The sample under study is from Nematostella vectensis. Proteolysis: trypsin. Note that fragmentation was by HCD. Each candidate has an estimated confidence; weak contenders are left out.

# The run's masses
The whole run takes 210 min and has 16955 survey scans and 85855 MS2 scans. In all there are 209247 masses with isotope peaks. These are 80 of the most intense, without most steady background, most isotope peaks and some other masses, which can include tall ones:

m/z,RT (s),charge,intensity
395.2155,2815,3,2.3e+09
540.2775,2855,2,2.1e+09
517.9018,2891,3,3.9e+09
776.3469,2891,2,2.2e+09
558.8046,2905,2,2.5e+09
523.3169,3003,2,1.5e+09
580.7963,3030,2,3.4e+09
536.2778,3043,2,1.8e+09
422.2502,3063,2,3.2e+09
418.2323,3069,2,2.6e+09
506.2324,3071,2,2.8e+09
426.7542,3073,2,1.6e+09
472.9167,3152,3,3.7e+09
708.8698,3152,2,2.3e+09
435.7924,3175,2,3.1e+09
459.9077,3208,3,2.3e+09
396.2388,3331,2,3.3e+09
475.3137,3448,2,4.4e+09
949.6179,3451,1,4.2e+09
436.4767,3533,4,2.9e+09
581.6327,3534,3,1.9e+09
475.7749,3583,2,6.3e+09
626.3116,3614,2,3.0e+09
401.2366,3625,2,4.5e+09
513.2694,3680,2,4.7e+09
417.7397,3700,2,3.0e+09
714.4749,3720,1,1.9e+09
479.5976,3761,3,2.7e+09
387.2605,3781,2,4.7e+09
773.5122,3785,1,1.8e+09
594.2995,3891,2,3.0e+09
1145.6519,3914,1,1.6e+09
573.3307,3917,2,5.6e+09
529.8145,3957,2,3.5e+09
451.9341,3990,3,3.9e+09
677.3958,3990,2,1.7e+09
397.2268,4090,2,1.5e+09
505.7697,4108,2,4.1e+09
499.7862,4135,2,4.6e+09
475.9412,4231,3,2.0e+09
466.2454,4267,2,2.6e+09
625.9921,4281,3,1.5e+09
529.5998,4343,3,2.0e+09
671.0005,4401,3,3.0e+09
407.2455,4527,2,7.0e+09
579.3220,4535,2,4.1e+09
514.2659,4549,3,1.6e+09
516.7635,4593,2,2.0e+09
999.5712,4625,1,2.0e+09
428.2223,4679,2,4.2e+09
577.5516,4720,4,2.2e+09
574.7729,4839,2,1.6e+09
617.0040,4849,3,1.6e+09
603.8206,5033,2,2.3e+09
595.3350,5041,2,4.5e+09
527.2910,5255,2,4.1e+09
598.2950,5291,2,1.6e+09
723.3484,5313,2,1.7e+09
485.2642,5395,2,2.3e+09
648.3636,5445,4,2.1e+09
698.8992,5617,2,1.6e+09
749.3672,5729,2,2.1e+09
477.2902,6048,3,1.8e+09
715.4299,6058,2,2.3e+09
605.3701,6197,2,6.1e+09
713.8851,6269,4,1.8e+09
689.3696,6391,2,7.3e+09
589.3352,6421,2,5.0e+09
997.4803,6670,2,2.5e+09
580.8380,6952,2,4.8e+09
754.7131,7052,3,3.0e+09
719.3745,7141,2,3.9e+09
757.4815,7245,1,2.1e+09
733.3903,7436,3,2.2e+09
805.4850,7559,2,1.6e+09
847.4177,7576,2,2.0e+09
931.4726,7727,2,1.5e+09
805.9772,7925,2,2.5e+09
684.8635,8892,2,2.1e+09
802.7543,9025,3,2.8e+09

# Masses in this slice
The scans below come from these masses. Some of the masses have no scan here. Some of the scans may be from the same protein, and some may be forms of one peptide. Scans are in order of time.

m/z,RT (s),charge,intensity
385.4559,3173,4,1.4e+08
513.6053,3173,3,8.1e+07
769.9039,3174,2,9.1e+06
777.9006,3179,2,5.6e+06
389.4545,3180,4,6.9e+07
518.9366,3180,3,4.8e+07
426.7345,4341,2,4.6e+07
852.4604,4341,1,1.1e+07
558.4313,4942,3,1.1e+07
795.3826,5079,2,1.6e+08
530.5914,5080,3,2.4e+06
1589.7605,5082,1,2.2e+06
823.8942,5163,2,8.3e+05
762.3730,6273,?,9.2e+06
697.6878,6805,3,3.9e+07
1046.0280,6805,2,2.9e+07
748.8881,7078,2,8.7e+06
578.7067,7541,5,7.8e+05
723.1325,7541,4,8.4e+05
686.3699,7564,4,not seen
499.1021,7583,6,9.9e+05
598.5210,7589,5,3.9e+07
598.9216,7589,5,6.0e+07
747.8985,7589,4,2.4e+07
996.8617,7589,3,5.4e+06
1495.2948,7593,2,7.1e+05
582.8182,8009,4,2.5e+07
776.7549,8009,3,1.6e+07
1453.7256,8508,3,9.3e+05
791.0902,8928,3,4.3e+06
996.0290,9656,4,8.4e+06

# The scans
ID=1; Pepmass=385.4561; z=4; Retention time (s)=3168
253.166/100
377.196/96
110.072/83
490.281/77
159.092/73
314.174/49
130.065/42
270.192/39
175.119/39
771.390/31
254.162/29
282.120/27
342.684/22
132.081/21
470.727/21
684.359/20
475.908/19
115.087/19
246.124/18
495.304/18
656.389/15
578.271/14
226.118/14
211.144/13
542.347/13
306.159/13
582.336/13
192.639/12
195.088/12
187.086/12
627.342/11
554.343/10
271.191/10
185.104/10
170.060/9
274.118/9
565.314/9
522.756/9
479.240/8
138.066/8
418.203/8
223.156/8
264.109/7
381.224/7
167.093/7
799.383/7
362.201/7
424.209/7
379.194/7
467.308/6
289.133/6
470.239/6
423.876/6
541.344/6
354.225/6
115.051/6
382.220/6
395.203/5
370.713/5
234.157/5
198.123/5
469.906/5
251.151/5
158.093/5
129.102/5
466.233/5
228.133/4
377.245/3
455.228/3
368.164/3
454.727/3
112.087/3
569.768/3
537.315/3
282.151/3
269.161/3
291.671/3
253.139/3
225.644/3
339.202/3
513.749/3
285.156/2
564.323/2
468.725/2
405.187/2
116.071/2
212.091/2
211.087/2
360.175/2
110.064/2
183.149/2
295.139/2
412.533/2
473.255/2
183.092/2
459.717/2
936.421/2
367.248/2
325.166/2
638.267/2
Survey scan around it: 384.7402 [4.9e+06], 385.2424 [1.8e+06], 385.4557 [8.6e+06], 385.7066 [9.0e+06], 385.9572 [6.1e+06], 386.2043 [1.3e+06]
ID: IRPQSWSGHIAMR
Match confidence: 99%
Not ruled out: n/a
What each peak is:
175.12  y1 +R
306.16  y2 +M
377.20  y3 +A
490.28  y4 +I
627.34  y5 +H
314.17  y5++
684.36  y6 +G
342.68  y6++
771.39  y7 +S
479.24  y8++ +W
522.76  y9++ +S
423.88  y11+++ +PQ
475.91  y12+++ +R
270.19  b2 +IR
367.25  b3 +P
495.30  b4 +Q
582.34  b5 +S
291.67  b5++
158.09  y1-NH3
289.13  y2-NH3
473.26  y4-NH3
470.24  y8-H2O++
470.73  y8-NH3++
513.75  y9-H2O++
578.27  y10-NH3++
253.17  b2-NH3
564.32  b5-H2O
565.31  b5-NH3
467.31  a4
554.34  a5
167.09  int. GH-CO
195.09  int. GH
198.12  int. PQ-CO
223.16  int. HI-CO
226.12  int. PQ
246.12  int. SW-CO
251.15  int. HI
254.16  int. RP
264.11  int. SGH-H2O
274.12  int. SW
282.12  int. SGH
382.22  int. RPQ
395.20  int. SGHI
110.07  imm(H)
112.09  imm(R-NH3)
159.09  imm(W)
424.21  y11+++ M+1

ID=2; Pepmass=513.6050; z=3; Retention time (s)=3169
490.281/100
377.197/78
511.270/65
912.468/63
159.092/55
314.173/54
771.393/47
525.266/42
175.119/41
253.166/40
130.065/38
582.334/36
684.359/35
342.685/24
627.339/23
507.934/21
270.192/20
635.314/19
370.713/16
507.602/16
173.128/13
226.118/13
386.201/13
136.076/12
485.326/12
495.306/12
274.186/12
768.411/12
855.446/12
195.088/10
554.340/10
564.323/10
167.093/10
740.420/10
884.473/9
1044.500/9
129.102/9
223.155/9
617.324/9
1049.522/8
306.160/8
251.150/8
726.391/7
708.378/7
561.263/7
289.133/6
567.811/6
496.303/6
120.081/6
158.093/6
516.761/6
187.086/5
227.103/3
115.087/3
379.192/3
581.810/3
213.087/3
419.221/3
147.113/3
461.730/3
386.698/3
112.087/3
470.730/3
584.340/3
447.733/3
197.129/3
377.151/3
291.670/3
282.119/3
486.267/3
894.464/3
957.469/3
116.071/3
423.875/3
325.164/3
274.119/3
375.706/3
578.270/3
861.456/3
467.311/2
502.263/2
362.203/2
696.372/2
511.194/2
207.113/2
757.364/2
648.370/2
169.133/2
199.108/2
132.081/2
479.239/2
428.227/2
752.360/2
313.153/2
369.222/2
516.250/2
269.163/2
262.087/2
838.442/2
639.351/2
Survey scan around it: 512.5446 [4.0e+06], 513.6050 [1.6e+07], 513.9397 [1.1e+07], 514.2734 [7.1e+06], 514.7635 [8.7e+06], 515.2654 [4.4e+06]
Same neutral mass as scan 1, at another charge and at about the same time. Recurring here: that scan's y4, y5, y5++, y6, y6++, y7, y8++ and y11+++.
ID: IRPQSWSGHIAMR
Match confidence: 99%
Not ruled out: n/a
What each peak is:
175.12  y1 +R
306.16  y2 +M
377.20  y3 +A
490.28  y4 +I
627.34  y5 +H
314.17  y5++
684.36  y6 +G
342.69  y6++
771.39  y7 +S
386.20  y7++
957.47  y8 +W
479.24  y8++
1044.50  y9 +S
635.31  y11++ +PQ
423.88  y11+++
270.19  b2 +IR
495.31  b4 +PQ
582.33  b5 +S
291.67  b5++
768.41  b6 +W
855.45  b7 +S
428.23  b7++
912.47  b8 +G
1049.52  b9 +H
525.27  b9++
581.81  b10++ +I
617.32  b11++ +A
158.09  y1-NH3
289.13  y2-NH3
470.73  y8-NH3++
578.27  y10-NH3++
253.17  b2-NH3
564.32  b5-H2O
375.71  b6-H2O++
419.22  b7-H2O++
894.46  b8-H2O
447.73  b8-H2O++
467.31  a4
554.34  a5
740.42  a6
884.47  a8
507.60  parent-H2O+++
507.93  parent-NH3+++
167.09  int. GH-CO
195.09  int. GH
223.16  int. HI-CO
226.12  int. PQ
251.15  int. HI
274.12  int. SW
282.12  int. SGH
313.15  int. PQS
112.09  imm(R-NH3)
159.09  imm(W)

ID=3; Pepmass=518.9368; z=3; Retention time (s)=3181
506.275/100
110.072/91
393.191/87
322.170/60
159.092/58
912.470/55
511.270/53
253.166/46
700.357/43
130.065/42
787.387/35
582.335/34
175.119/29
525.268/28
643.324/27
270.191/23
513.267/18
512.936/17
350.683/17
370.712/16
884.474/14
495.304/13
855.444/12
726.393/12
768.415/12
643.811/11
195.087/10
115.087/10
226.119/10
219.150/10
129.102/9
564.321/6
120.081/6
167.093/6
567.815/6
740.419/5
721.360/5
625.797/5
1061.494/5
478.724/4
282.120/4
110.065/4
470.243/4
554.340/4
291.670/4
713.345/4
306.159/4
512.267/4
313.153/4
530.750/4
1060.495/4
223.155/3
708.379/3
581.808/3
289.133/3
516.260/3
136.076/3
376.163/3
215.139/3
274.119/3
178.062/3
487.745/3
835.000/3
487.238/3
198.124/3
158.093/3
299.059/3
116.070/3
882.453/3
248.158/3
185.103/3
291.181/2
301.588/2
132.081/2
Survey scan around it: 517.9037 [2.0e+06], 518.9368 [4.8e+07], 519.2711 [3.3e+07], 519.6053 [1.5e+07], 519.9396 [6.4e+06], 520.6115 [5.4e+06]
Relative to scan 1, the neutral mass is about 15.99 Da heavier. Shared peaks include that scan's b2, b4, b5, b5++ and y1. Moved by the same mass, divided by the ion's charge: that scan's y3 to 393.19, y4 to 506.28, y5 to 643.32, y5++ to 322.17, y6 to 700.36.
ID: IRPQSWSGHIAM[+15.9949]R
Match confidence: 99%
Not ruled out: n/a
What each peak is:
175.12  y1 +R
393.19  y3 +AM[+15.9949]
506.28  y4 +I
643.32  y5 +H
322.17  y5++
700.36  y6 +G
350.68  y6++
787.39  y7 +S
487.24  y8++ +W
1060.50  y9 +S
530.75  y9++
721.36  y12++ +RPQ
270.19  b2 +IR
495.30  b4 +PQ
248.16  b4++
582.34  b5 +S
291.67  b5++
768.42  b6 +W
855.44  b7 +S
912.47  b8 +G
525.27  b9++ +H
581.81  b10++ +I
158.09  y1-NH3
376.16  y3-NH3
478.72  y8-NH3++
253.17  b2-NH3
564.32  b5-H2O
516.26  b9-H2O++
554.34  a5
740.42  a6
884.47  a8
512.94  parent-H2O+++
513.27  parent-NH3+++
167.09  int. GH-CO
195.09  int. GH
198.12  int. PQ-CO
226.12  int. PQ
274.12  int. SW
282.12  int. SGH
313.15  int. PQS
110.07  imm(H)
159.09  imm(W)
487.75  y8++ M+1
1061.49  y9 M+1

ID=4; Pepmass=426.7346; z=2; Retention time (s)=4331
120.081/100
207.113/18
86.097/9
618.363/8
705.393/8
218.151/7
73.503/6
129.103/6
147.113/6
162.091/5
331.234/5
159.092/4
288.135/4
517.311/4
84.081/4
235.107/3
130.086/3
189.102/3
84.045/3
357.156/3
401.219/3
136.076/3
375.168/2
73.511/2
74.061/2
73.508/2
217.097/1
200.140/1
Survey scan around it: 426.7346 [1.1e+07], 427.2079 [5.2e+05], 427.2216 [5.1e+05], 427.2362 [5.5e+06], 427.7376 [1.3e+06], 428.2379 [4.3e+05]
ID: FSTWLAK
Match confidence: 99%
Not ruled out: n/a
What each peak is:
147.11  y1 +K
218.15  y2 +A
331.23  y3 +L
517.31  y4 +W
618.36  y5 +T
705.39  y6 +S
235.11  b2 +FS
129.10  y1-H2O
130.09  y1-NH3
200.14  y2-H2O
217.10  b2-H2O
207.11  a2
288.14  int. TW
357.16  int. STW-H2O
375.17  int. STW
401.22  int. TWL
74.06  imm(T)
84.08  imm(K-NH3)
86.10  imm(L/I)
120.08  imm(F)
159.09  imm(W)

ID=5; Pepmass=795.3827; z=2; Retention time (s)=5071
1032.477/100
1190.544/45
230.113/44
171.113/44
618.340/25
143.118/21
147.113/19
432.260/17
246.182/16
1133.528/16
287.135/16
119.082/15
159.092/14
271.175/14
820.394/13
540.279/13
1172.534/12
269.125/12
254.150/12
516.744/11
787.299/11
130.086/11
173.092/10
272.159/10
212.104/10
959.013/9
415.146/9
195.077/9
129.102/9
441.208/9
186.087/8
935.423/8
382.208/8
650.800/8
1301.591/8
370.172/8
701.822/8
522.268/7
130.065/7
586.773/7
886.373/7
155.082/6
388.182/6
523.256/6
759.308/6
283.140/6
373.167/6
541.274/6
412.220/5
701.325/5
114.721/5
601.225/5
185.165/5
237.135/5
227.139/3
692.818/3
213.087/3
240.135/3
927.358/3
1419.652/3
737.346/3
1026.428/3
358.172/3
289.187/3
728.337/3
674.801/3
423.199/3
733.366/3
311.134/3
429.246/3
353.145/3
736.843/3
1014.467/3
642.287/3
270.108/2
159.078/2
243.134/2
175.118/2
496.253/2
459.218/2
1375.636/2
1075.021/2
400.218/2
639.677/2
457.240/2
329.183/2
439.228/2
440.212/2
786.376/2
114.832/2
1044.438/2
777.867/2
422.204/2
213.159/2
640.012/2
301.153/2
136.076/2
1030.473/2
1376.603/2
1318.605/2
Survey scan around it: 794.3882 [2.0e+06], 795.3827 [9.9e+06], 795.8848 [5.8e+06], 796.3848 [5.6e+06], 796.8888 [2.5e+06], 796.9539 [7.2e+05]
ID: VATQGTPDSDWWVK
Match confidence: 99%
Not ruled out: n/a
What each peak is:
147.11  y1 +K
246.18  y2 +V
432.26  y3 +W
618.34  y4 +W
733.37  y5 +D
820.39  y6 +S
935.42  y7 +D
1032.48  y8 +P
516.74  y8++
1133.53  y9 +T
1190.54  y10 +G
1318.61  y11 +Q
1419.65  y12 +T
171.11  b2 +VA
272.16  b3 +T
400.22  b4 +Q
457.24  b5 +G
129.10  y1-H2O
130.09  y1-NH3
1014.47  y8-H2O
1172.53  y10-H2O
586.77  y10-H2O++
650.80  y11-H2O++
701.33  y12-H2O++
701.82  y12-NH3++
736.84  y13-H2O++
254.15  b3-H2O
382.21  b4-H2O
439.23  b5-H2O
440.21  b5-NH3
540.28  b6-H2O
143.12  a2
429.25  a5
786.38  parent-H2O++
155.08  int. AT-H2O
159.08  int. GT
173.09  int. AT
186.09  int. QG
212.10  int. TQ-H2O
213.09  int. PD
230.11  int. TQ
269.13  int. TQG-H2O
283.14  int. ATQ-H2O
287.14  int. TQG
301.15  int. ATQ
358.17  int. ATQG
373.17  int. WW
388.18  int. TQGT
415.15  int. PDSD
601.23  int. PDSDW
787.30  int. PDSDWW
159.09  imm(W)
737.35  y13-H2O++ M+1

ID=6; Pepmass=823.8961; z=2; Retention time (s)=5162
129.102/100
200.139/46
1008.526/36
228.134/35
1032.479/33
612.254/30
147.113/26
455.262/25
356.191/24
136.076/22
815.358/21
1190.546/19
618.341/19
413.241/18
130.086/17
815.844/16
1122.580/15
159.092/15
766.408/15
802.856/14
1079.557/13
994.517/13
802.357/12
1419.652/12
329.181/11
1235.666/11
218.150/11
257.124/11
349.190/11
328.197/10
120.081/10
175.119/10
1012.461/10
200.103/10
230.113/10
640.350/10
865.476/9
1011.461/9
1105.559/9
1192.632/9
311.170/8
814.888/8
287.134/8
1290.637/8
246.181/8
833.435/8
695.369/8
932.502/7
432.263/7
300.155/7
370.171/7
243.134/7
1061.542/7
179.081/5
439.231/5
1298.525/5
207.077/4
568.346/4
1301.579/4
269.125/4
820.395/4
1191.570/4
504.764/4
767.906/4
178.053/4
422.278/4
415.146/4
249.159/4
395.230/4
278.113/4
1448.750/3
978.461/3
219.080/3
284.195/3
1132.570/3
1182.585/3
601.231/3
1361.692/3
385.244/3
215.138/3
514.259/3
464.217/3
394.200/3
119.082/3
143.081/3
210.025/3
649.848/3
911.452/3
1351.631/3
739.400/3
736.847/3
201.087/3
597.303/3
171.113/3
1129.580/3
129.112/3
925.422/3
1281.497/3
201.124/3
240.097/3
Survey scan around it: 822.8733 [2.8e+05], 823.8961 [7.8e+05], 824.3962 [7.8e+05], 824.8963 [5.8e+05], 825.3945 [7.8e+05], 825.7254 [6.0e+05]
Relative to scan 5, the neutral mass is about 57.03 Da heavier. Shared peaks include scan 5's y1, y2, y3, y4, y6, y8, y10 and y12. Shifted by that mass: scan 5's b2 to 228.13, b3 to 329.18, b5 to 514.26.
ID: [+57.0215]-VATQGTPDSDWWVK
Match confidence: 70%
Not ruled out: something unlisted (prob. 30%)
What each peak is:
147.11  y1 +K
246.18  y2 +V
432.26  y3 +W
618.34  y4 +W
820.40  y6 +SD
1032.48  y8 +PD
1190.55  y10 +GT
1419.65  y12 +TQ
228.13  b2 +[+57.0215]-VA
329.18  b3 +T
514.26  b5 +QG
130.09  y1-NH3
1301.58  y11-NH3
736.85  y13-H2O++
311.17  b3-H2O
439.23  b4-H2O
597.30  b6-H2O
129.10  a1
200.14  a2
814.89  parent-H2O++
269.13  int. TQG-H2O
287.13  int. TQG
415.15  int. PDSD
159.09  imm(W)

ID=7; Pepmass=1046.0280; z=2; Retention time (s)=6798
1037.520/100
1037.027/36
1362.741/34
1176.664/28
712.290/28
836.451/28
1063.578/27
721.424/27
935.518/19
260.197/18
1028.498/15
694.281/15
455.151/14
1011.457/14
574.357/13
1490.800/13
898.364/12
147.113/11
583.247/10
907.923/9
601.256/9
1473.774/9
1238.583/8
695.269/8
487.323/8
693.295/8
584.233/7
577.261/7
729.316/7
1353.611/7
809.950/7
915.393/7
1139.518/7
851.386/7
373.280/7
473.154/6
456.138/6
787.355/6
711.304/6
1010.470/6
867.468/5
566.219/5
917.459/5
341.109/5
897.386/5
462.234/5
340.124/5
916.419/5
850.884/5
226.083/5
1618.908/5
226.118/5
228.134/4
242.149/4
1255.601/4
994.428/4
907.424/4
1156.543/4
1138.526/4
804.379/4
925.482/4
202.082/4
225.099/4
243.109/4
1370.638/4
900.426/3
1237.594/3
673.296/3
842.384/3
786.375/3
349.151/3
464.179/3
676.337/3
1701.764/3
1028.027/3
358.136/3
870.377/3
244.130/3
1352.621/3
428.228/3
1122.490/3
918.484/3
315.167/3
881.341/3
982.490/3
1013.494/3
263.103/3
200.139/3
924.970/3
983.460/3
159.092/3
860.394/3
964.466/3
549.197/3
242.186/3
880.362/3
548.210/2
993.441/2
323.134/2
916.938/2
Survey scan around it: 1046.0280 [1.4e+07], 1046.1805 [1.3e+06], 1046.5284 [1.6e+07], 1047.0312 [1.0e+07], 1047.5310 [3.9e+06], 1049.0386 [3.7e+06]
ID: QNDDKQWLQVDFSNIIK
Match confidence: 99%
Not ruled out: n/a
What each peak is:
147.11  y1 +K
260.20  y2 +I
373.28  y3 +I
487.32  y4 +N
574.36  y5 +S
721.42  y6 +F
836.45  y7 +D
935.52  y8 +V
1063.58  y9 +Q
1176.66  y10 +L
1362.74  y11 +W
1490.80  y12 +Q
1618.91  y13 +K
809.95  y13++
867.47  y14++ +D
924.97  y15++ +D
243.11  b2 +QN
358.14  b3 +D
601.26  b5 +DK
729.32  b6 +Q
915.39  b7 +W
1156.54  b9 +LQ
1255.60  b10 +V
1370.64  b11 +D
242.19  y2-H2O
918.48  y8-NH3
1473.77  y12-NH3
225.10  b2-H2O
226.08  b2-NH3
340.12  b3-H2O
341.11  b3-NH3
455.15  b4-H2O
456.14  b4-NH3
583.25  b5-H2O
584.23  b5-NH3
711.30  b6-H2O
712.29  b6-NH3
897.39  b7-H2O
898.36  b7-NH3
1010.47  b8-H2O
1011.46  b8-NH3
1138.53  b9-H2O
1139.52  b9-NH3
1237.59  b10-H2O
1238.58  b10-NH3
1352.62  b11-H2O
1353.61  b11-NH3
1701.76  b14-NH3
850.88  b14-H2O++
851.39  b14-NH3++
907.42  b15-H2O++
907.92  b15-NH3++
964.47  b16-NH3++
1037.03  parent-H2O++
1037.52  parent-NH3++
200.14  int. QV-CO
202.08  int. SN
228.13  int. QV
242.15  int. LQ
244.13  int. DK
263.10  int. DF
315.17  int. SNI
349.15  int. FSN
428.23  int. QWL
462.23  int. FSNI
464.18  int. DFSN
159.09  imm(W)

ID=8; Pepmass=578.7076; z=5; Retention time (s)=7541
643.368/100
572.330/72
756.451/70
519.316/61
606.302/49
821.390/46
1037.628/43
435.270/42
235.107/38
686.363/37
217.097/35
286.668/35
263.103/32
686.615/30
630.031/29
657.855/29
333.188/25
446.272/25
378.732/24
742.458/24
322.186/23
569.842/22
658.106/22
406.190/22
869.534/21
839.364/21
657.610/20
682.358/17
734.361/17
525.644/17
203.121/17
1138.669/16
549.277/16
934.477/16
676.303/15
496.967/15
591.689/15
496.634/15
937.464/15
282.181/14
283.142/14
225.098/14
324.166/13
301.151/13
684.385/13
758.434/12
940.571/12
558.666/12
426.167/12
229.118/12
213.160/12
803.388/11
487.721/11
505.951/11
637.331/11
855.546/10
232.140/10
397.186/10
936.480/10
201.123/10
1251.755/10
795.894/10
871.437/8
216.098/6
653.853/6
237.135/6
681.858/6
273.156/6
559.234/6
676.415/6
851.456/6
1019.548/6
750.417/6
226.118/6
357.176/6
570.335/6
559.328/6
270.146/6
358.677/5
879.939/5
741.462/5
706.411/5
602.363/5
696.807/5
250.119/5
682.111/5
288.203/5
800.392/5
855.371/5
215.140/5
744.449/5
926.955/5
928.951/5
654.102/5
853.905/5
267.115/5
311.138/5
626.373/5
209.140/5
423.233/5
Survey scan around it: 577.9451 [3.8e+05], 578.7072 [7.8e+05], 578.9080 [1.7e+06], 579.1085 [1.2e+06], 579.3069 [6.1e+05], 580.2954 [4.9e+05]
ID: FDGNKNYYDVVSHVITPAIIAHFIR
Match confidence: 99%
Not ruled out: n/a
What each peak is:
288.20  y2 +IR
435.27  y3 +F
572.33  y4 +H
286.67  y4++
643.37  y5 +A
322.19  y5++
756.45  y6 +I
378.73  y6++
869.53  y7 +I
940.57  y8 +A
1037.63  y9 +P
519.32  y9++
1138.67  y10 +T
569.84  y10++
1251.76  y11 +I
744.45  y13++ +HV
496.63  y13+++
525.64  y14+++ +S
558.67  y15+++ +V
591.69  y16+++ +V
630.03  y17+++ +D
684.39  y18+++ +Y
263.10  b2 +FD
676.30  b6
839.36  b7 +Y
559.23  b9++ +YD
926.96  b16++
235.11  a2
209.14  int. HV-CO
213.16  int. VI
215.14  int. IT
225.10  int. SH
237.14  int. HV
270.15  int. TPA
282.18  int. PAI
324.17  int. VSH
423.23  int. VVSH
496.97  y13+++ M+1

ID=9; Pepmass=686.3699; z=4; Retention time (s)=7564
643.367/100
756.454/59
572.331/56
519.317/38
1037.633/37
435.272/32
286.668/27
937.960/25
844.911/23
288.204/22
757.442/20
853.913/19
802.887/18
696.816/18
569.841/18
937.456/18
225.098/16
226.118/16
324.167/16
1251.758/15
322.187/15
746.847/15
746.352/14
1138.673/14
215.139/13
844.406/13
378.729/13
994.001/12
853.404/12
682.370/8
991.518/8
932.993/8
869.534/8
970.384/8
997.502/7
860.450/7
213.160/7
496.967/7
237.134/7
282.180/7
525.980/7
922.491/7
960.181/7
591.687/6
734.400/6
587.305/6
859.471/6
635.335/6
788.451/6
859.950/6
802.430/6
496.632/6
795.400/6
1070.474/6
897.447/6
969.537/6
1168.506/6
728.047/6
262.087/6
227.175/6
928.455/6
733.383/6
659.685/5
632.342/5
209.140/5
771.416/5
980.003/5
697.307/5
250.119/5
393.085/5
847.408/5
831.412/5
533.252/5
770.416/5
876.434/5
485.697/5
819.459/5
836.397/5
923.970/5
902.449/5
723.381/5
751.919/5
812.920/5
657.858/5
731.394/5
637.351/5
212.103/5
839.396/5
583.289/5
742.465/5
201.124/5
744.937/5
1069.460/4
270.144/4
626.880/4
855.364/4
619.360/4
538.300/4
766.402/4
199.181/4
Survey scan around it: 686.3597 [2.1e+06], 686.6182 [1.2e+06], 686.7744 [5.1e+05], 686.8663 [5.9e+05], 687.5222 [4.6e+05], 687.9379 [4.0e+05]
Compared with scan 8, this peptide measures about 147.05 Da lighter. Shared peaks include scan 8's y7, y9, y9++, y10, y10++, y11, y13+++ and y16+++. Shifted by that mass, divided by the ion's charge: scan 8's b9++ to 485.70 (b8++ here).
ID: DGNKNYYDVVSHVITPAIIAHFIR
Match confidence: 90%
Not ruled out: n/a
What each peak is:
288.20  y2 +IR
435.27  y3 +F
572.33  y4 +H
286.67  y4++
643.37  y5 +A
322.19  y5++
756.45  y6 +I
378.73  y6++
869.53  y7 +I
1037.63  y9 +PA
519.32  y9++
1138.67  y10 +T
569.84  y10++
1251.76  y11 +I
496.63  y13+++ +HV
591.69  y16+++ +VVS
819.46  y21+++
855.36  b7
970.38  b8 +D
485.70  b8++
1069.46  b9 +V
696.82  b12++ +VSH
746.35  b13++ +V
802.89  b14++ +I
853.40  b15++ +T
937.46  b17++ +PA
994.00  b18++ +I
844.41  b15-H2O++
844.91  b15-NH3++
928.46  b17-H2O++
199.18  int. II-CO
209.14  int. HV-CO
213.16  int. VI
215.14  int. IT
225.10  int. SH
227.18  int. II
237.13  int. HV
270.14  int. TPA
282.18  int. PAI
324.17  int. VSH
496.97  y13+++ M+1
746.85  b13++ M+1
853.91  b15++ M+1
937.96  b17++ M+1

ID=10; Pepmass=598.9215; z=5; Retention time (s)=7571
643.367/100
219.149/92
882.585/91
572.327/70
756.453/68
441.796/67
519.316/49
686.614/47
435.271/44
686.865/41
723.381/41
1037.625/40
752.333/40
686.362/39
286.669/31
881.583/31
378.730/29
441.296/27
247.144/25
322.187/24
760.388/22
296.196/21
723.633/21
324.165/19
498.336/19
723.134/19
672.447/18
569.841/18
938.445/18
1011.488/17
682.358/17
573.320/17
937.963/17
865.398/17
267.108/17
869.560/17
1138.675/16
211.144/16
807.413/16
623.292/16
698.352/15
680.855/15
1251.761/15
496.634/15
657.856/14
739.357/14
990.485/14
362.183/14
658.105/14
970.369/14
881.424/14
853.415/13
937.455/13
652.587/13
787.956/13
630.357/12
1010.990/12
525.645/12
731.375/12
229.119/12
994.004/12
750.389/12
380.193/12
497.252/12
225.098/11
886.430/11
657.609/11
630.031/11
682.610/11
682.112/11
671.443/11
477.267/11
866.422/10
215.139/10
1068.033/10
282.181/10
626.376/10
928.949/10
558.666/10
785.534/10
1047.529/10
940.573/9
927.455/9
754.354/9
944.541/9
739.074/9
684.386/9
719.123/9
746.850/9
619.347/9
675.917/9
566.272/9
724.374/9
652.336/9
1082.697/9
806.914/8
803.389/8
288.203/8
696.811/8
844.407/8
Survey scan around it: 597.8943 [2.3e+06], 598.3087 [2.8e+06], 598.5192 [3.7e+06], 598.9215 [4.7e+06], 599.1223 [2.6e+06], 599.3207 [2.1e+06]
ID: VFDGNKNYYDVVSHVITPAIIAHFIR as its M+2 isotope
Match confidence: 98%
Not ruled out: n/a
What each peak is:
288.20  y2 +IR
435.27  y3 +F
572.33  y4 +H
286.67  y4++
643.37  y5 +A
322.19  y5++
756.45  y6 +I
378.73  y6++
940.57  y8 +AI
1037.63  y9 +P
519.32  y9++
1138.68  y10 +T
569.84  y10++
1251.76  y11 +I
626.38  y11++
675.92  y12++ +V
496.63  y13+++ +H
787.96  y14++ +S
525.65  y14+++
558.67  y15+++ +V
944.54  y17++ +DV
630.03  y17+++
684.39  y18+++ +Y
247.14  b2 +VF
938.45  b8
219.15  a2
282.18  int. PAI
324.17  int. VSH

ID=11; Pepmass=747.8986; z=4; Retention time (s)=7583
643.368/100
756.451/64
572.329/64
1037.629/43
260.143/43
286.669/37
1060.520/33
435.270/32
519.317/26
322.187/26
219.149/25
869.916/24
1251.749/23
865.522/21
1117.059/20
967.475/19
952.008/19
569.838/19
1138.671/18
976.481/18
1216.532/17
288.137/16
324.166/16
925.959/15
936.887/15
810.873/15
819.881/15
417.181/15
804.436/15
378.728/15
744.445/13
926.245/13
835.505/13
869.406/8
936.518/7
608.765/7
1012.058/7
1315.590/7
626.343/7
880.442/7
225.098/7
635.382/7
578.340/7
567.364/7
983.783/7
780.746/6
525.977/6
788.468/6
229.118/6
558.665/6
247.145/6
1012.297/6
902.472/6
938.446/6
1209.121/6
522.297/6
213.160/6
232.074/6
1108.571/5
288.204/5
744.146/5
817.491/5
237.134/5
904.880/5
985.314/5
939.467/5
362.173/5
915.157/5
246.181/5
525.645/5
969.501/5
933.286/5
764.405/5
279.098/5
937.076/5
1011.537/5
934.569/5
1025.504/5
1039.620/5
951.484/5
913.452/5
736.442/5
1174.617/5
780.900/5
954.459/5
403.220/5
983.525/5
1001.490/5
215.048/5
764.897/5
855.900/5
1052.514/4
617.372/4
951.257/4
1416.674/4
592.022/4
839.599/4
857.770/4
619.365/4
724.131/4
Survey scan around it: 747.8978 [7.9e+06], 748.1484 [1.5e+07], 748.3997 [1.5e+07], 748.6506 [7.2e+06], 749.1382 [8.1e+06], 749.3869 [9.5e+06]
Against scan 8, the neutral mass is about 99.06 Da heavier. Shared peaks include scan 8's y9, y9++, y10, y10++, y11, y13++, y14+++ and y15+++. Moved by the same mass, divided by the ion's charge: that scan's b2 to 362.17 (b3 here), b7 to 938.45 (b8 here), b9++ to 608.77 (b10++ here), b16++ to 976.48 (b17++ here).
ID: VFDGNKNYYDVVSHVITPAIIAHFIR
Match confidence: 99%
Not ruled out: n/a
What each peak is:
288.20  y2 +IR
435.27  y3 +F
572.33  y4 +H
286.67  y4++
643.37  y5 +A
322.19  y5++
756.45  y6 +I
378.73  y6++
1037.63  y9 +PAI
519.32  y9++
1138.67  y10 +T
569.84  y10++
1251.75  y11 +I
744.45  y13++ +HV
525.65  y14+++ +S
558.67  y15+++ +V
247.15  b2 +VF
362.17  b3 +D
938.45  b8
1216.53  b10 +YD
608.77  b10++
1315.59  b11 +V
819.88  b14++ +VSH
869.41  b15++ +V
925.96  b16++ +I
976.48  b17++ +T
1060.52  b19++ +PA
1117.06  b20++ +I
1209.12  b22++ +IA
626.34  y5-NH3
617.37  y11-H2O++
810.87  b14-H2O++
967.48  b17-H2O++
1108.57  b20-NH3++
219.15  a2
213.16  int. VI
225.10  int. SH
237.13  int. HV
279.10  int. YD
324.17  int. VSH
525.98  y14+++ M+1

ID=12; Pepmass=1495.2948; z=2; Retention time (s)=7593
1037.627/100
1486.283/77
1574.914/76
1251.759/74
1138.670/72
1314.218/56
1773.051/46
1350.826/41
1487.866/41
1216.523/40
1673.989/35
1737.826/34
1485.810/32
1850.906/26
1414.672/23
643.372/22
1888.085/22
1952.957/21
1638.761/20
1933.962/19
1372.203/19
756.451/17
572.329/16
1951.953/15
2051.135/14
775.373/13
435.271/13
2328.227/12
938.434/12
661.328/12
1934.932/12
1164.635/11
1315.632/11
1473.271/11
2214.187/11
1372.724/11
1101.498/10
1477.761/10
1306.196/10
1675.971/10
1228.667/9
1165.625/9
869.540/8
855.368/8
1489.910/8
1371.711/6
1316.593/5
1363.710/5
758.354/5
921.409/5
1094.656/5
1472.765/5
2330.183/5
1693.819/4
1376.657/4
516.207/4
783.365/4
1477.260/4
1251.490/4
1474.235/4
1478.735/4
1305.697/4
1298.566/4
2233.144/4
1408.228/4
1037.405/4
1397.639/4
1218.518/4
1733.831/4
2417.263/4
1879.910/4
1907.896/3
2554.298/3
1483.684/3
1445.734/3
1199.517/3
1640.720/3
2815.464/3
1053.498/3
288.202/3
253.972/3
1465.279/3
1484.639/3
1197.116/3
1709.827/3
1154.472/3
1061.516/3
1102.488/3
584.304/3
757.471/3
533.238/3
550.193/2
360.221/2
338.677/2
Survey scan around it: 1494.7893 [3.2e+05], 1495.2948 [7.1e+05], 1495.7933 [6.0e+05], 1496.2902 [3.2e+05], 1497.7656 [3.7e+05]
ID: VFDGNKNYYDVVSHVITPAIIAHFIR as its M+1 isotope
Match confidence: 99%
Not ruled out: n/a
What each peak is:
288.20  y2 +IR
435.27  y3 +F
572.33  y4 +H
643.37  y5 +A
756.45  y6 +I
869.54  y7 +I
1037.63  y9 +PA
1138.67  y10 +T
1251.76  y11 +I
1350.83  y12 +V
1487.87  y13 +H
1574.91  y14 +S
1673.99  y15 +V
1773.05  y16 +V
1888.09  y17 +D
2051.14  y18 +Y
2214.19  y19 +Y
2328.23  y20 +N
1164.64  y20++
1228.67  y21++ +K
1314.22  y23++ +GN
1371.71  y24++ +D
533.24  b5
661.33  b6 +K
775.37  b7 +N
938.43  b8 +Y
1101.50  b9 +Y
1216.52  b10 +D
1414.67  b12 +VV
1638.76  b14 +SH
1737.83  b15 +V
1850.91  b16 +I
1951.95  b17 +T
2233.14  b20 +PAI
2417.26  b22 +IA
2554.30  b23 +H
1305.70  y23-NH3++
516.21  b5-NH3
758.35  b7-NH3
921.41  b8-NH3
1199.52  b10-NH3
1298.57  b11-NH3
1397.64  b12-NH3
1483.68  b13-H2O
1933.96  b17-H2O
1934.93  b17-NH3
1709.83  a15
1485.81  parent-H2O++
1486.28  parent-NH3++
1306.20  y23-NH3++ M+1
1372.20  y24++ M+1
1952.96  b17 M+1

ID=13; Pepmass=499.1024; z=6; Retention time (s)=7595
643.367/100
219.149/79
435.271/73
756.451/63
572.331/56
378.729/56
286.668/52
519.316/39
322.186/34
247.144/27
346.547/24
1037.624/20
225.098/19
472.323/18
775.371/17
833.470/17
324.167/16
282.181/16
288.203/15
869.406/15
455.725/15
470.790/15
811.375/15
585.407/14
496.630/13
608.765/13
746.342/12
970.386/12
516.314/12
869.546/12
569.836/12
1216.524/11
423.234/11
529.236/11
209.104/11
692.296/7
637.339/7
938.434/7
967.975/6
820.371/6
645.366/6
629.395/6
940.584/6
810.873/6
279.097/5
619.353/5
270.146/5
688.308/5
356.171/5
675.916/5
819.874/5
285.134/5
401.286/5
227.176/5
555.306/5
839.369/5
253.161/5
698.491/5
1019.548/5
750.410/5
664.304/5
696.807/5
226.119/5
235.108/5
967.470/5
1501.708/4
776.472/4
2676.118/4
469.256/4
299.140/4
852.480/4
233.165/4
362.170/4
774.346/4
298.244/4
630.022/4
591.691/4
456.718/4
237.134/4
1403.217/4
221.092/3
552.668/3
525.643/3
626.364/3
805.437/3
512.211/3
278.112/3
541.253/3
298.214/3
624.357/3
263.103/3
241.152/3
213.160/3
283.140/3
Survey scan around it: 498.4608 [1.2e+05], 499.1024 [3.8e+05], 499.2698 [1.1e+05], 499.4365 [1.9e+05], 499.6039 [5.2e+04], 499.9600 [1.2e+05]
ID: VFDGNKNYYDVVSHVITPAIIAHFIR as its M+1 isotope
Match confidence: 99%
Not ruled out: n/a
What each peak is:
288.20  y2 +IR
435.27  y3 +F
572.33  y4 +H
286.67  y4++
643.37  y5 +A
322.19  y5++
756.45  y6 +I
378.73  y6++
470.79  y8++ +AI
1037.62  y9 +P
519.32  y9++
346.55  y9+++
569.84  y10++ +T
675.92  y12++ +VI
496.63  y13+++ +H
525.64  y14+++ +S
591.69  y16+++ +VV
247.14  b2 +VF
362.17  b3 +D
775.37  b7
938.43  b8 +Y
1216.52  b10 +YD
608.77  b10++
1501.71  b13 +VVS
819.87  b14++ +H
869.41  b15++ +V
555.31  y4-NH3
810.87  b14-H2O++
811.38  b14-NH3++
967.47  b17-H2O++
967.98  b17-NH3++
219.15  a2
209.10  int. AH
213.16  int. VI
225.10  int. SH
227.18  int. II
235.11  int. FD-CO
237.13  int. HV
263.10  int. FD
270.15  int. TPA
278.11  int. NY
279.10  int. YD
282.18  int. PAI
285.13  int. HF
298.21  int. AII
324.17  int. VSH
356.17  int. AHF
423.23  int. VVSH
469.26  int. IAHF
820.37  b14++ M+1

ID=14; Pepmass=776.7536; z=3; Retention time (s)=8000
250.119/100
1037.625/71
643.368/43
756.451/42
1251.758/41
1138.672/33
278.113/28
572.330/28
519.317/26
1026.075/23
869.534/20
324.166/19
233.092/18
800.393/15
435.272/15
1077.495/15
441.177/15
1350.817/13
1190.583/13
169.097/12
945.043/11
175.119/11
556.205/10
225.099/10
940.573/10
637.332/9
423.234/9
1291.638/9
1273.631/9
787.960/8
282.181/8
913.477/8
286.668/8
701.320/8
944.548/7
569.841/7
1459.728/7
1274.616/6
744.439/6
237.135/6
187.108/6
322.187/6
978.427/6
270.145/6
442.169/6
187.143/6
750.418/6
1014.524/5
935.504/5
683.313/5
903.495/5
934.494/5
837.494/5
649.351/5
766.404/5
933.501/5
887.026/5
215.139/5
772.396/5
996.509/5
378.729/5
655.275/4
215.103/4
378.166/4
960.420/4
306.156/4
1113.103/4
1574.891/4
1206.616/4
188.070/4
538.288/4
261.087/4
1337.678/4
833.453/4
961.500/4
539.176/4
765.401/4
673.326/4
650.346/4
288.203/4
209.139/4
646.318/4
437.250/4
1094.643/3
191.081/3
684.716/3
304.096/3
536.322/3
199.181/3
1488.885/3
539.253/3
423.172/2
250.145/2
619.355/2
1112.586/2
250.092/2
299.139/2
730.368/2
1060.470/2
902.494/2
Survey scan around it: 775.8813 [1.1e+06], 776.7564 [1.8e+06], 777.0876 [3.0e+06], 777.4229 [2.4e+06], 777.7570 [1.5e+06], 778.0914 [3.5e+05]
Against scan 9, this peptide measures about 414.21 Da lighter. Recurring here: scan 9's y6, y6++, y7, y9, y9++, y10, y10++ and y11. Moved by the same mass, divided by the ion's charge: scan 9's b13++ to 539.25 (b9++ here), b17++ to 730.37 (b13++ here).
ID: NYYDVVSHVITPAIIAHFIR
Match confidence: 99%
Not ruled out: n/a
What each peak is:
175.12  y1 +R
288.20  y2 +I
435.27  y3 +F
572.33  y4 +H
286.67  y4++
643.37  y5 +A
322.19  y5++
756.45  y6 +I
378.73  y6++
869.53  y7 +I
940.57  y8 +A
1037.63  y9 +P
519.32  y9++
1138.67  y10 +T
569.84  y10++
1251.76  y11 +I
1350.82  y12 +V
744.44  y13++ +H
787.96  y14++ +S
837.49  y15++ +V
887.03  y16++ +V
944.55  y17++ +D
1026.08  y18++ +Y
278.11  b2 +NY
441.18  b3 +Y
556.21  b4 +D
655.28  b5 +V
978.43  b8 +VSH
1077.50  b9 +V
539.25  b9++
1190.58  b10 +I
1291.64  b11 +T
646.32  b11++
1459.73  b13 +PA
730.37  b13++
261.09  b2-NH3
423.17  b3-H2O
539.18  b4-NH3
960.42  b8-H2O
1060.47  b9-NH3
1273.63  b11-H2O
1274.62  b11-NH3
250.12  a2
169.10  int. PA
187.11  int. VS
187.14  int. IT-CO
209.14  int. HV-CO
215.10  int. DV
215.14  int. IT
225.10  int. SH
237.14  int. HV
270.15  int. TPA
282.18  int. PAI
306.16  int. VSH-H2O
324.17  int. VSH
378.17  int. YDV
423.23  int. VVSH
437.25  int. SHVI
945.04  y17++ M+1

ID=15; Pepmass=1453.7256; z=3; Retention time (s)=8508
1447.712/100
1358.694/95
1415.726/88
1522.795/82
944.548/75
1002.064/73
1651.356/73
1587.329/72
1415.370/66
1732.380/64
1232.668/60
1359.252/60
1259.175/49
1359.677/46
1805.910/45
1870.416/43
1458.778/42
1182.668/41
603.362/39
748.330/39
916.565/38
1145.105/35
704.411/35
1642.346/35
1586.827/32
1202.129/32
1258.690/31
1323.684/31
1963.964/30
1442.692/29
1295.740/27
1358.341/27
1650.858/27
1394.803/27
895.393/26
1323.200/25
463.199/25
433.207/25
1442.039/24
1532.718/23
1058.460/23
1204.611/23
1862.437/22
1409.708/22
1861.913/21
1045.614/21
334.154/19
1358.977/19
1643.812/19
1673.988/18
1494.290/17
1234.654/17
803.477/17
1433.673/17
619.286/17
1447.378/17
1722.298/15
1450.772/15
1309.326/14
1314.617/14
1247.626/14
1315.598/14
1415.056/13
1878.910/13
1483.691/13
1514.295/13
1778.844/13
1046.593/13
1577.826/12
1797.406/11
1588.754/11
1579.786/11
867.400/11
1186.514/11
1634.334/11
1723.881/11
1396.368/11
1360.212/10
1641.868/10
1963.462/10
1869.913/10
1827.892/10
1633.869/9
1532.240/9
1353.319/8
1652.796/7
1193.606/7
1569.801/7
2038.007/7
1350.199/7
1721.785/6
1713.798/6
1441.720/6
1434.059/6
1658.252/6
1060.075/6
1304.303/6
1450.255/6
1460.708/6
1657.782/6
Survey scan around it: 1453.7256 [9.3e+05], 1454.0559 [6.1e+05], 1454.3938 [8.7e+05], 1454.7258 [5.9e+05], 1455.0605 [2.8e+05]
ID: DGIFWEFYQQGASIAELNGNDDRHTVVLHELVTPIFAR as its M+1 isotope
Match confidence: 99%
Not ruled out: n/a
What each peak is:
603.36  y5
704.41  y6 +T
803.48  y7 +V
916.57  y8 +L
1045.61  y9 +E
1182.67  y10 +H
1295.74  y11 +L
1394.80  y12 +V
944.55  y16++
1002.06  y17++ +D
1145.11  y20++ +GND
1202.13  y21++ +N
1258.69  y22++ +L
1323.20  y23++ +E
1358.69  y24++ +A
1458.78  y26++ +SI
1494.29  y27++ +A
1522.80  y28++ +G
1586.83  y29++ +Q
1650.86  y30++ +Q
1732.38  y31++ +Y
1805.91  y32++ +F
1870.42  y33++ +E
1963.46  y34++ +W
1358.34  y35+++ +F
1415.06  y37+++ +GI
433.21  b4
619.29  b5 +W
748.33  b6 +E
895.39  b7 +F
1058.46  b8 +Y
1186.51  b9 +Q
1713.80  b15
1532.24  b27++
1588.75  b28++ +L
1721.79  b30++ +HE
1827.89  b32++ +LV
1193.61  y21-NH3++
1350.20  y24-NH3++
1450.26  y26-NH3++
1514.30  y28-NH3++
1577.83  y29-H2O++
1641.87  y30-H2O++
1642.35  y30-NH3++
1723.88  y31-NH3++
1797.41  y32-NH3++
1861.91  y33-NH3++
1869.91  b33-NH3++
867.40  a7
1447.38  parent-H2O+++
1447.71  parent-NH3+++
334.15  int. FW
463.20  int. FWE
1587.33  y29++ M+1
1651.36  y30++ M+1
1722.30  b30++ M+1
1963.96  y34++ M+1

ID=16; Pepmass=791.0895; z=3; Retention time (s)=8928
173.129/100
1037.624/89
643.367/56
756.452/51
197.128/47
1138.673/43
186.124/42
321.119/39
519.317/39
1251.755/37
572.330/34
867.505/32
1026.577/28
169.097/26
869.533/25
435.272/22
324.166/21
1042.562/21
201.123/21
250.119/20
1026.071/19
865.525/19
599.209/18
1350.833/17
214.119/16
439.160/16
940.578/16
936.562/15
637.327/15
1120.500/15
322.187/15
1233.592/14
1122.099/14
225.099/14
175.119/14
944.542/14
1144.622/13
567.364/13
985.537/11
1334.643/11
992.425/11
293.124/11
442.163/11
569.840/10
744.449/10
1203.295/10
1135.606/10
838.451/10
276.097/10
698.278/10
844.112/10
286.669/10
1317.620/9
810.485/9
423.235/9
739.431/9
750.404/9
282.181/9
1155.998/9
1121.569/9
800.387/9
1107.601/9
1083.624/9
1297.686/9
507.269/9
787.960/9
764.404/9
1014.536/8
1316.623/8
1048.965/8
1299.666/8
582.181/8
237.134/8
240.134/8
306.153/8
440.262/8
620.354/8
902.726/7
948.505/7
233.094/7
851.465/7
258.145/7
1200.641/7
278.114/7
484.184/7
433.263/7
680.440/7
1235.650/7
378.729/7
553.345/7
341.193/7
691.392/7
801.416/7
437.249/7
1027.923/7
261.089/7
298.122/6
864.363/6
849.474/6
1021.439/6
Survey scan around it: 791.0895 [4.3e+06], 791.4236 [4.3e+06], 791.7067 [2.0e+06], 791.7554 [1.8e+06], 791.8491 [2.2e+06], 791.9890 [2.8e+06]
Against scan 14, this peptide measures about 43.01 Da heavier. Recurring here: scan 14's y10, y10++, y11, y12, y13++, y14++, y17++ and y18++. Moved by the same mass: that scan's b2 to 321.12, b3 to 484.18, b4 to 599.21, b5 to 698.28, b8 to 1021.44.
ID: [+43.0058]-NYYDVVSHVITPAIIAHFIR
Match confidence: 80%
Not ruled out: something unlisted (prob. 20%)
What each peak is:
175.12  y1 +R
435.27  y3 +FI
572.33  y4 +H
286.67  y4++
643.37  y5 +A
322.19  y5++
756.45  y6 +I
378.73  y6++
869.53  y7 +I
940.58  y8 +A
1037.62  y9 +P
519.32  y9++
1138.67  y10 +T
569.84  y10++
1251.76  y11 +I
1350.83  y12 +V
744.45  y13++ +H
787.96  y14++ +S
944.54  y17++ +DVV
1026.07  y18++ +Y
1107.60  y19++ +Y
321.12  b2 +[+43.0058]-NY
484.18  b3 +Y
599.21  b4 +D
698.28  b5 +V
1021.44  b8 +VSH
1120.50  b9 +V
1233.59  b10 +I
1334.64  b11 +T
739.43  y6-NH3
582.18  b4-NH3
1316.62  b11-H2O
1317.62  b11-NH3
293.12  a2
169.10  int. PA
225.10  int. SH
237.13  int. HV
282.18  int. PAI
324.17  int. VSH
423.24  int. VVSH
437.25  int. SHVI
442.16  int. YYD
1026.58  y18++ M+1

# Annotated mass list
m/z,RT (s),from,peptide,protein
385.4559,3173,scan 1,IRPQSWSGHIAMR,Uncharacterized protein (A7SV43)
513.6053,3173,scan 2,IRPQSWSGHIAMR,Uncharacterized protein (A7SV43)
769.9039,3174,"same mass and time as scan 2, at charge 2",IRPQSWSGHIAMR,Uncharacterized protein (A7SV43)
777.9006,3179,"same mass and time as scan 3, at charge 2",IRPQSWSGHIAM[+15.9949]R,Uncharacterized protein (A7SV43)
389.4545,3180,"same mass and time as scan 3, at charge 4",IRPQSWSGHIAM[+15.9949]R,Uncharacterized protein (A7SV43)
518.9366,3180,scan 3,IRPQSWSGHIAM[+15.9949]R,Uncharacterized protein (A7SV43)
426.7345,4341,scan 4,FSTWLAK,Uncharacterized protein (A7SV43)
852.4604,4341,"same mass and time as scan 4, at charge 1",FSTWLAK,Uncharacterized protein (A7SV43)
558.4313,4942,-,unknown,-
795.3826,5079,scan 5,VATQGTPDSDWWVK,Uncharacterized protein (A7SV43)
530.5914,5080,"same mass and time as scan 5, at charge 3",VATQGTPDSDWWVK,Uncharacterized protein (A7SV43)
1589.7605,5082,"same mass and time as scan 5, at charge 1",VATQGTPDSDWWVK,Uncharacterized protein (A7SV43)
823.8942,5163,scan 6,[+57.0215]-VATQGTPDSDWWVK (uncertain),"Uncharacterized protein (A7SV43), if the peptide is right"
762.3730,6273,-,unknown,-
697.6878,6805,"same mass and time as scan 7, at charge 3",QNDDKQWLQVDFSNIIK,Uncharacterized protein (A7SV43)
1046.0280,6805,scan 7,QNDDKQWLQVDFSNIIK,Uncharacterized protein (A7SV43)
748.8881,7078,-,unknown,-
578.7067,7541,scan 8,FDGNKNYYDVVSHVITPAIIAHFIR,Uncharacterized protein (A7SV43)
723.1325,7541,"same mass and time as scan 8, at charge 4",FDGNKNYYDVVSHVITPAIIAHFIR,Uncharacterized protein (A7SV43)
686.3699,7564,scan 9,DGNKNYYDVVSHVITPAIIAHFIR,Uncharacterized protein (A7SV43)
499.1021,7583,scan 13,VFDGNKNYYDVVSHVITPAIIAHFIR as its M+1 isotope,Uncharacterized protein (A7SV43)
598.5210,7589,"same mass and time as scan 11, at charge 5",VFDGNKNYYDVVSHVITPAIIAHFIR,Uncharacterized protein (A7SV43)
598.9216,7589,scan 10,VFDGNKNYYDVVSHVITPAIIAHFIR as its M+2 isotope,Uncharacterized protein (A7SV43)
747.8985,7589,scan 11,VFDGNKNYYDVVSHVITPAIIAHFIR,Uncharacterized protein (A7SV43)
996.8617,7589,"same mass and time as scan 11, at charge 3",VFDGNKNYYDVVSHVITPAIIAHFIR,Uncharacterized protein (A7SV43)
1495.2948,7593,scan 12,VFDGNKNYYDVVSHVITPAIIAHFIR as its M+1 isotope,Uncharacterized protein (A7SV43)
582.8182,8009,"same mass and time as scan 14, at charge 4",NYYDVVSHVITPAIIAHFIR,Uncharacterized protein (A7SV43)
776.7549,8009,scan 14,NYYDVVSHVITPAIIAHFIR,Uncharacterized protein (A7SV43)
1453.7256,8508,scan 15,DGIFWEFYQQGASIAELNGNDDRHTVVLHELVTPIFAR as its M+1 isotope,Uncharacterized protein (A7SV43)
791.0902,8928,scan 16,[+43.0058]-NYYDVVSHVITPAIIAHFIR (uncertain),"Uncharacterized protein (A7SV43), if the peptide is right"
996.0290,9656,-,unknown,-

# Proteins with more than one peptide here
- Scans 1, 2, 3, 4, 5, 7, 8, 9, 10, 11, 12, 13, 14 and 15: 9 peptides of Uncharacterized protein (NEMVEDRAFT_v1g247592, A7SV43). These scans cover residues 435-473, 533-556, 560-573 and 582-619 of its 1323 residues. Scans 6 and 16 may belong here too.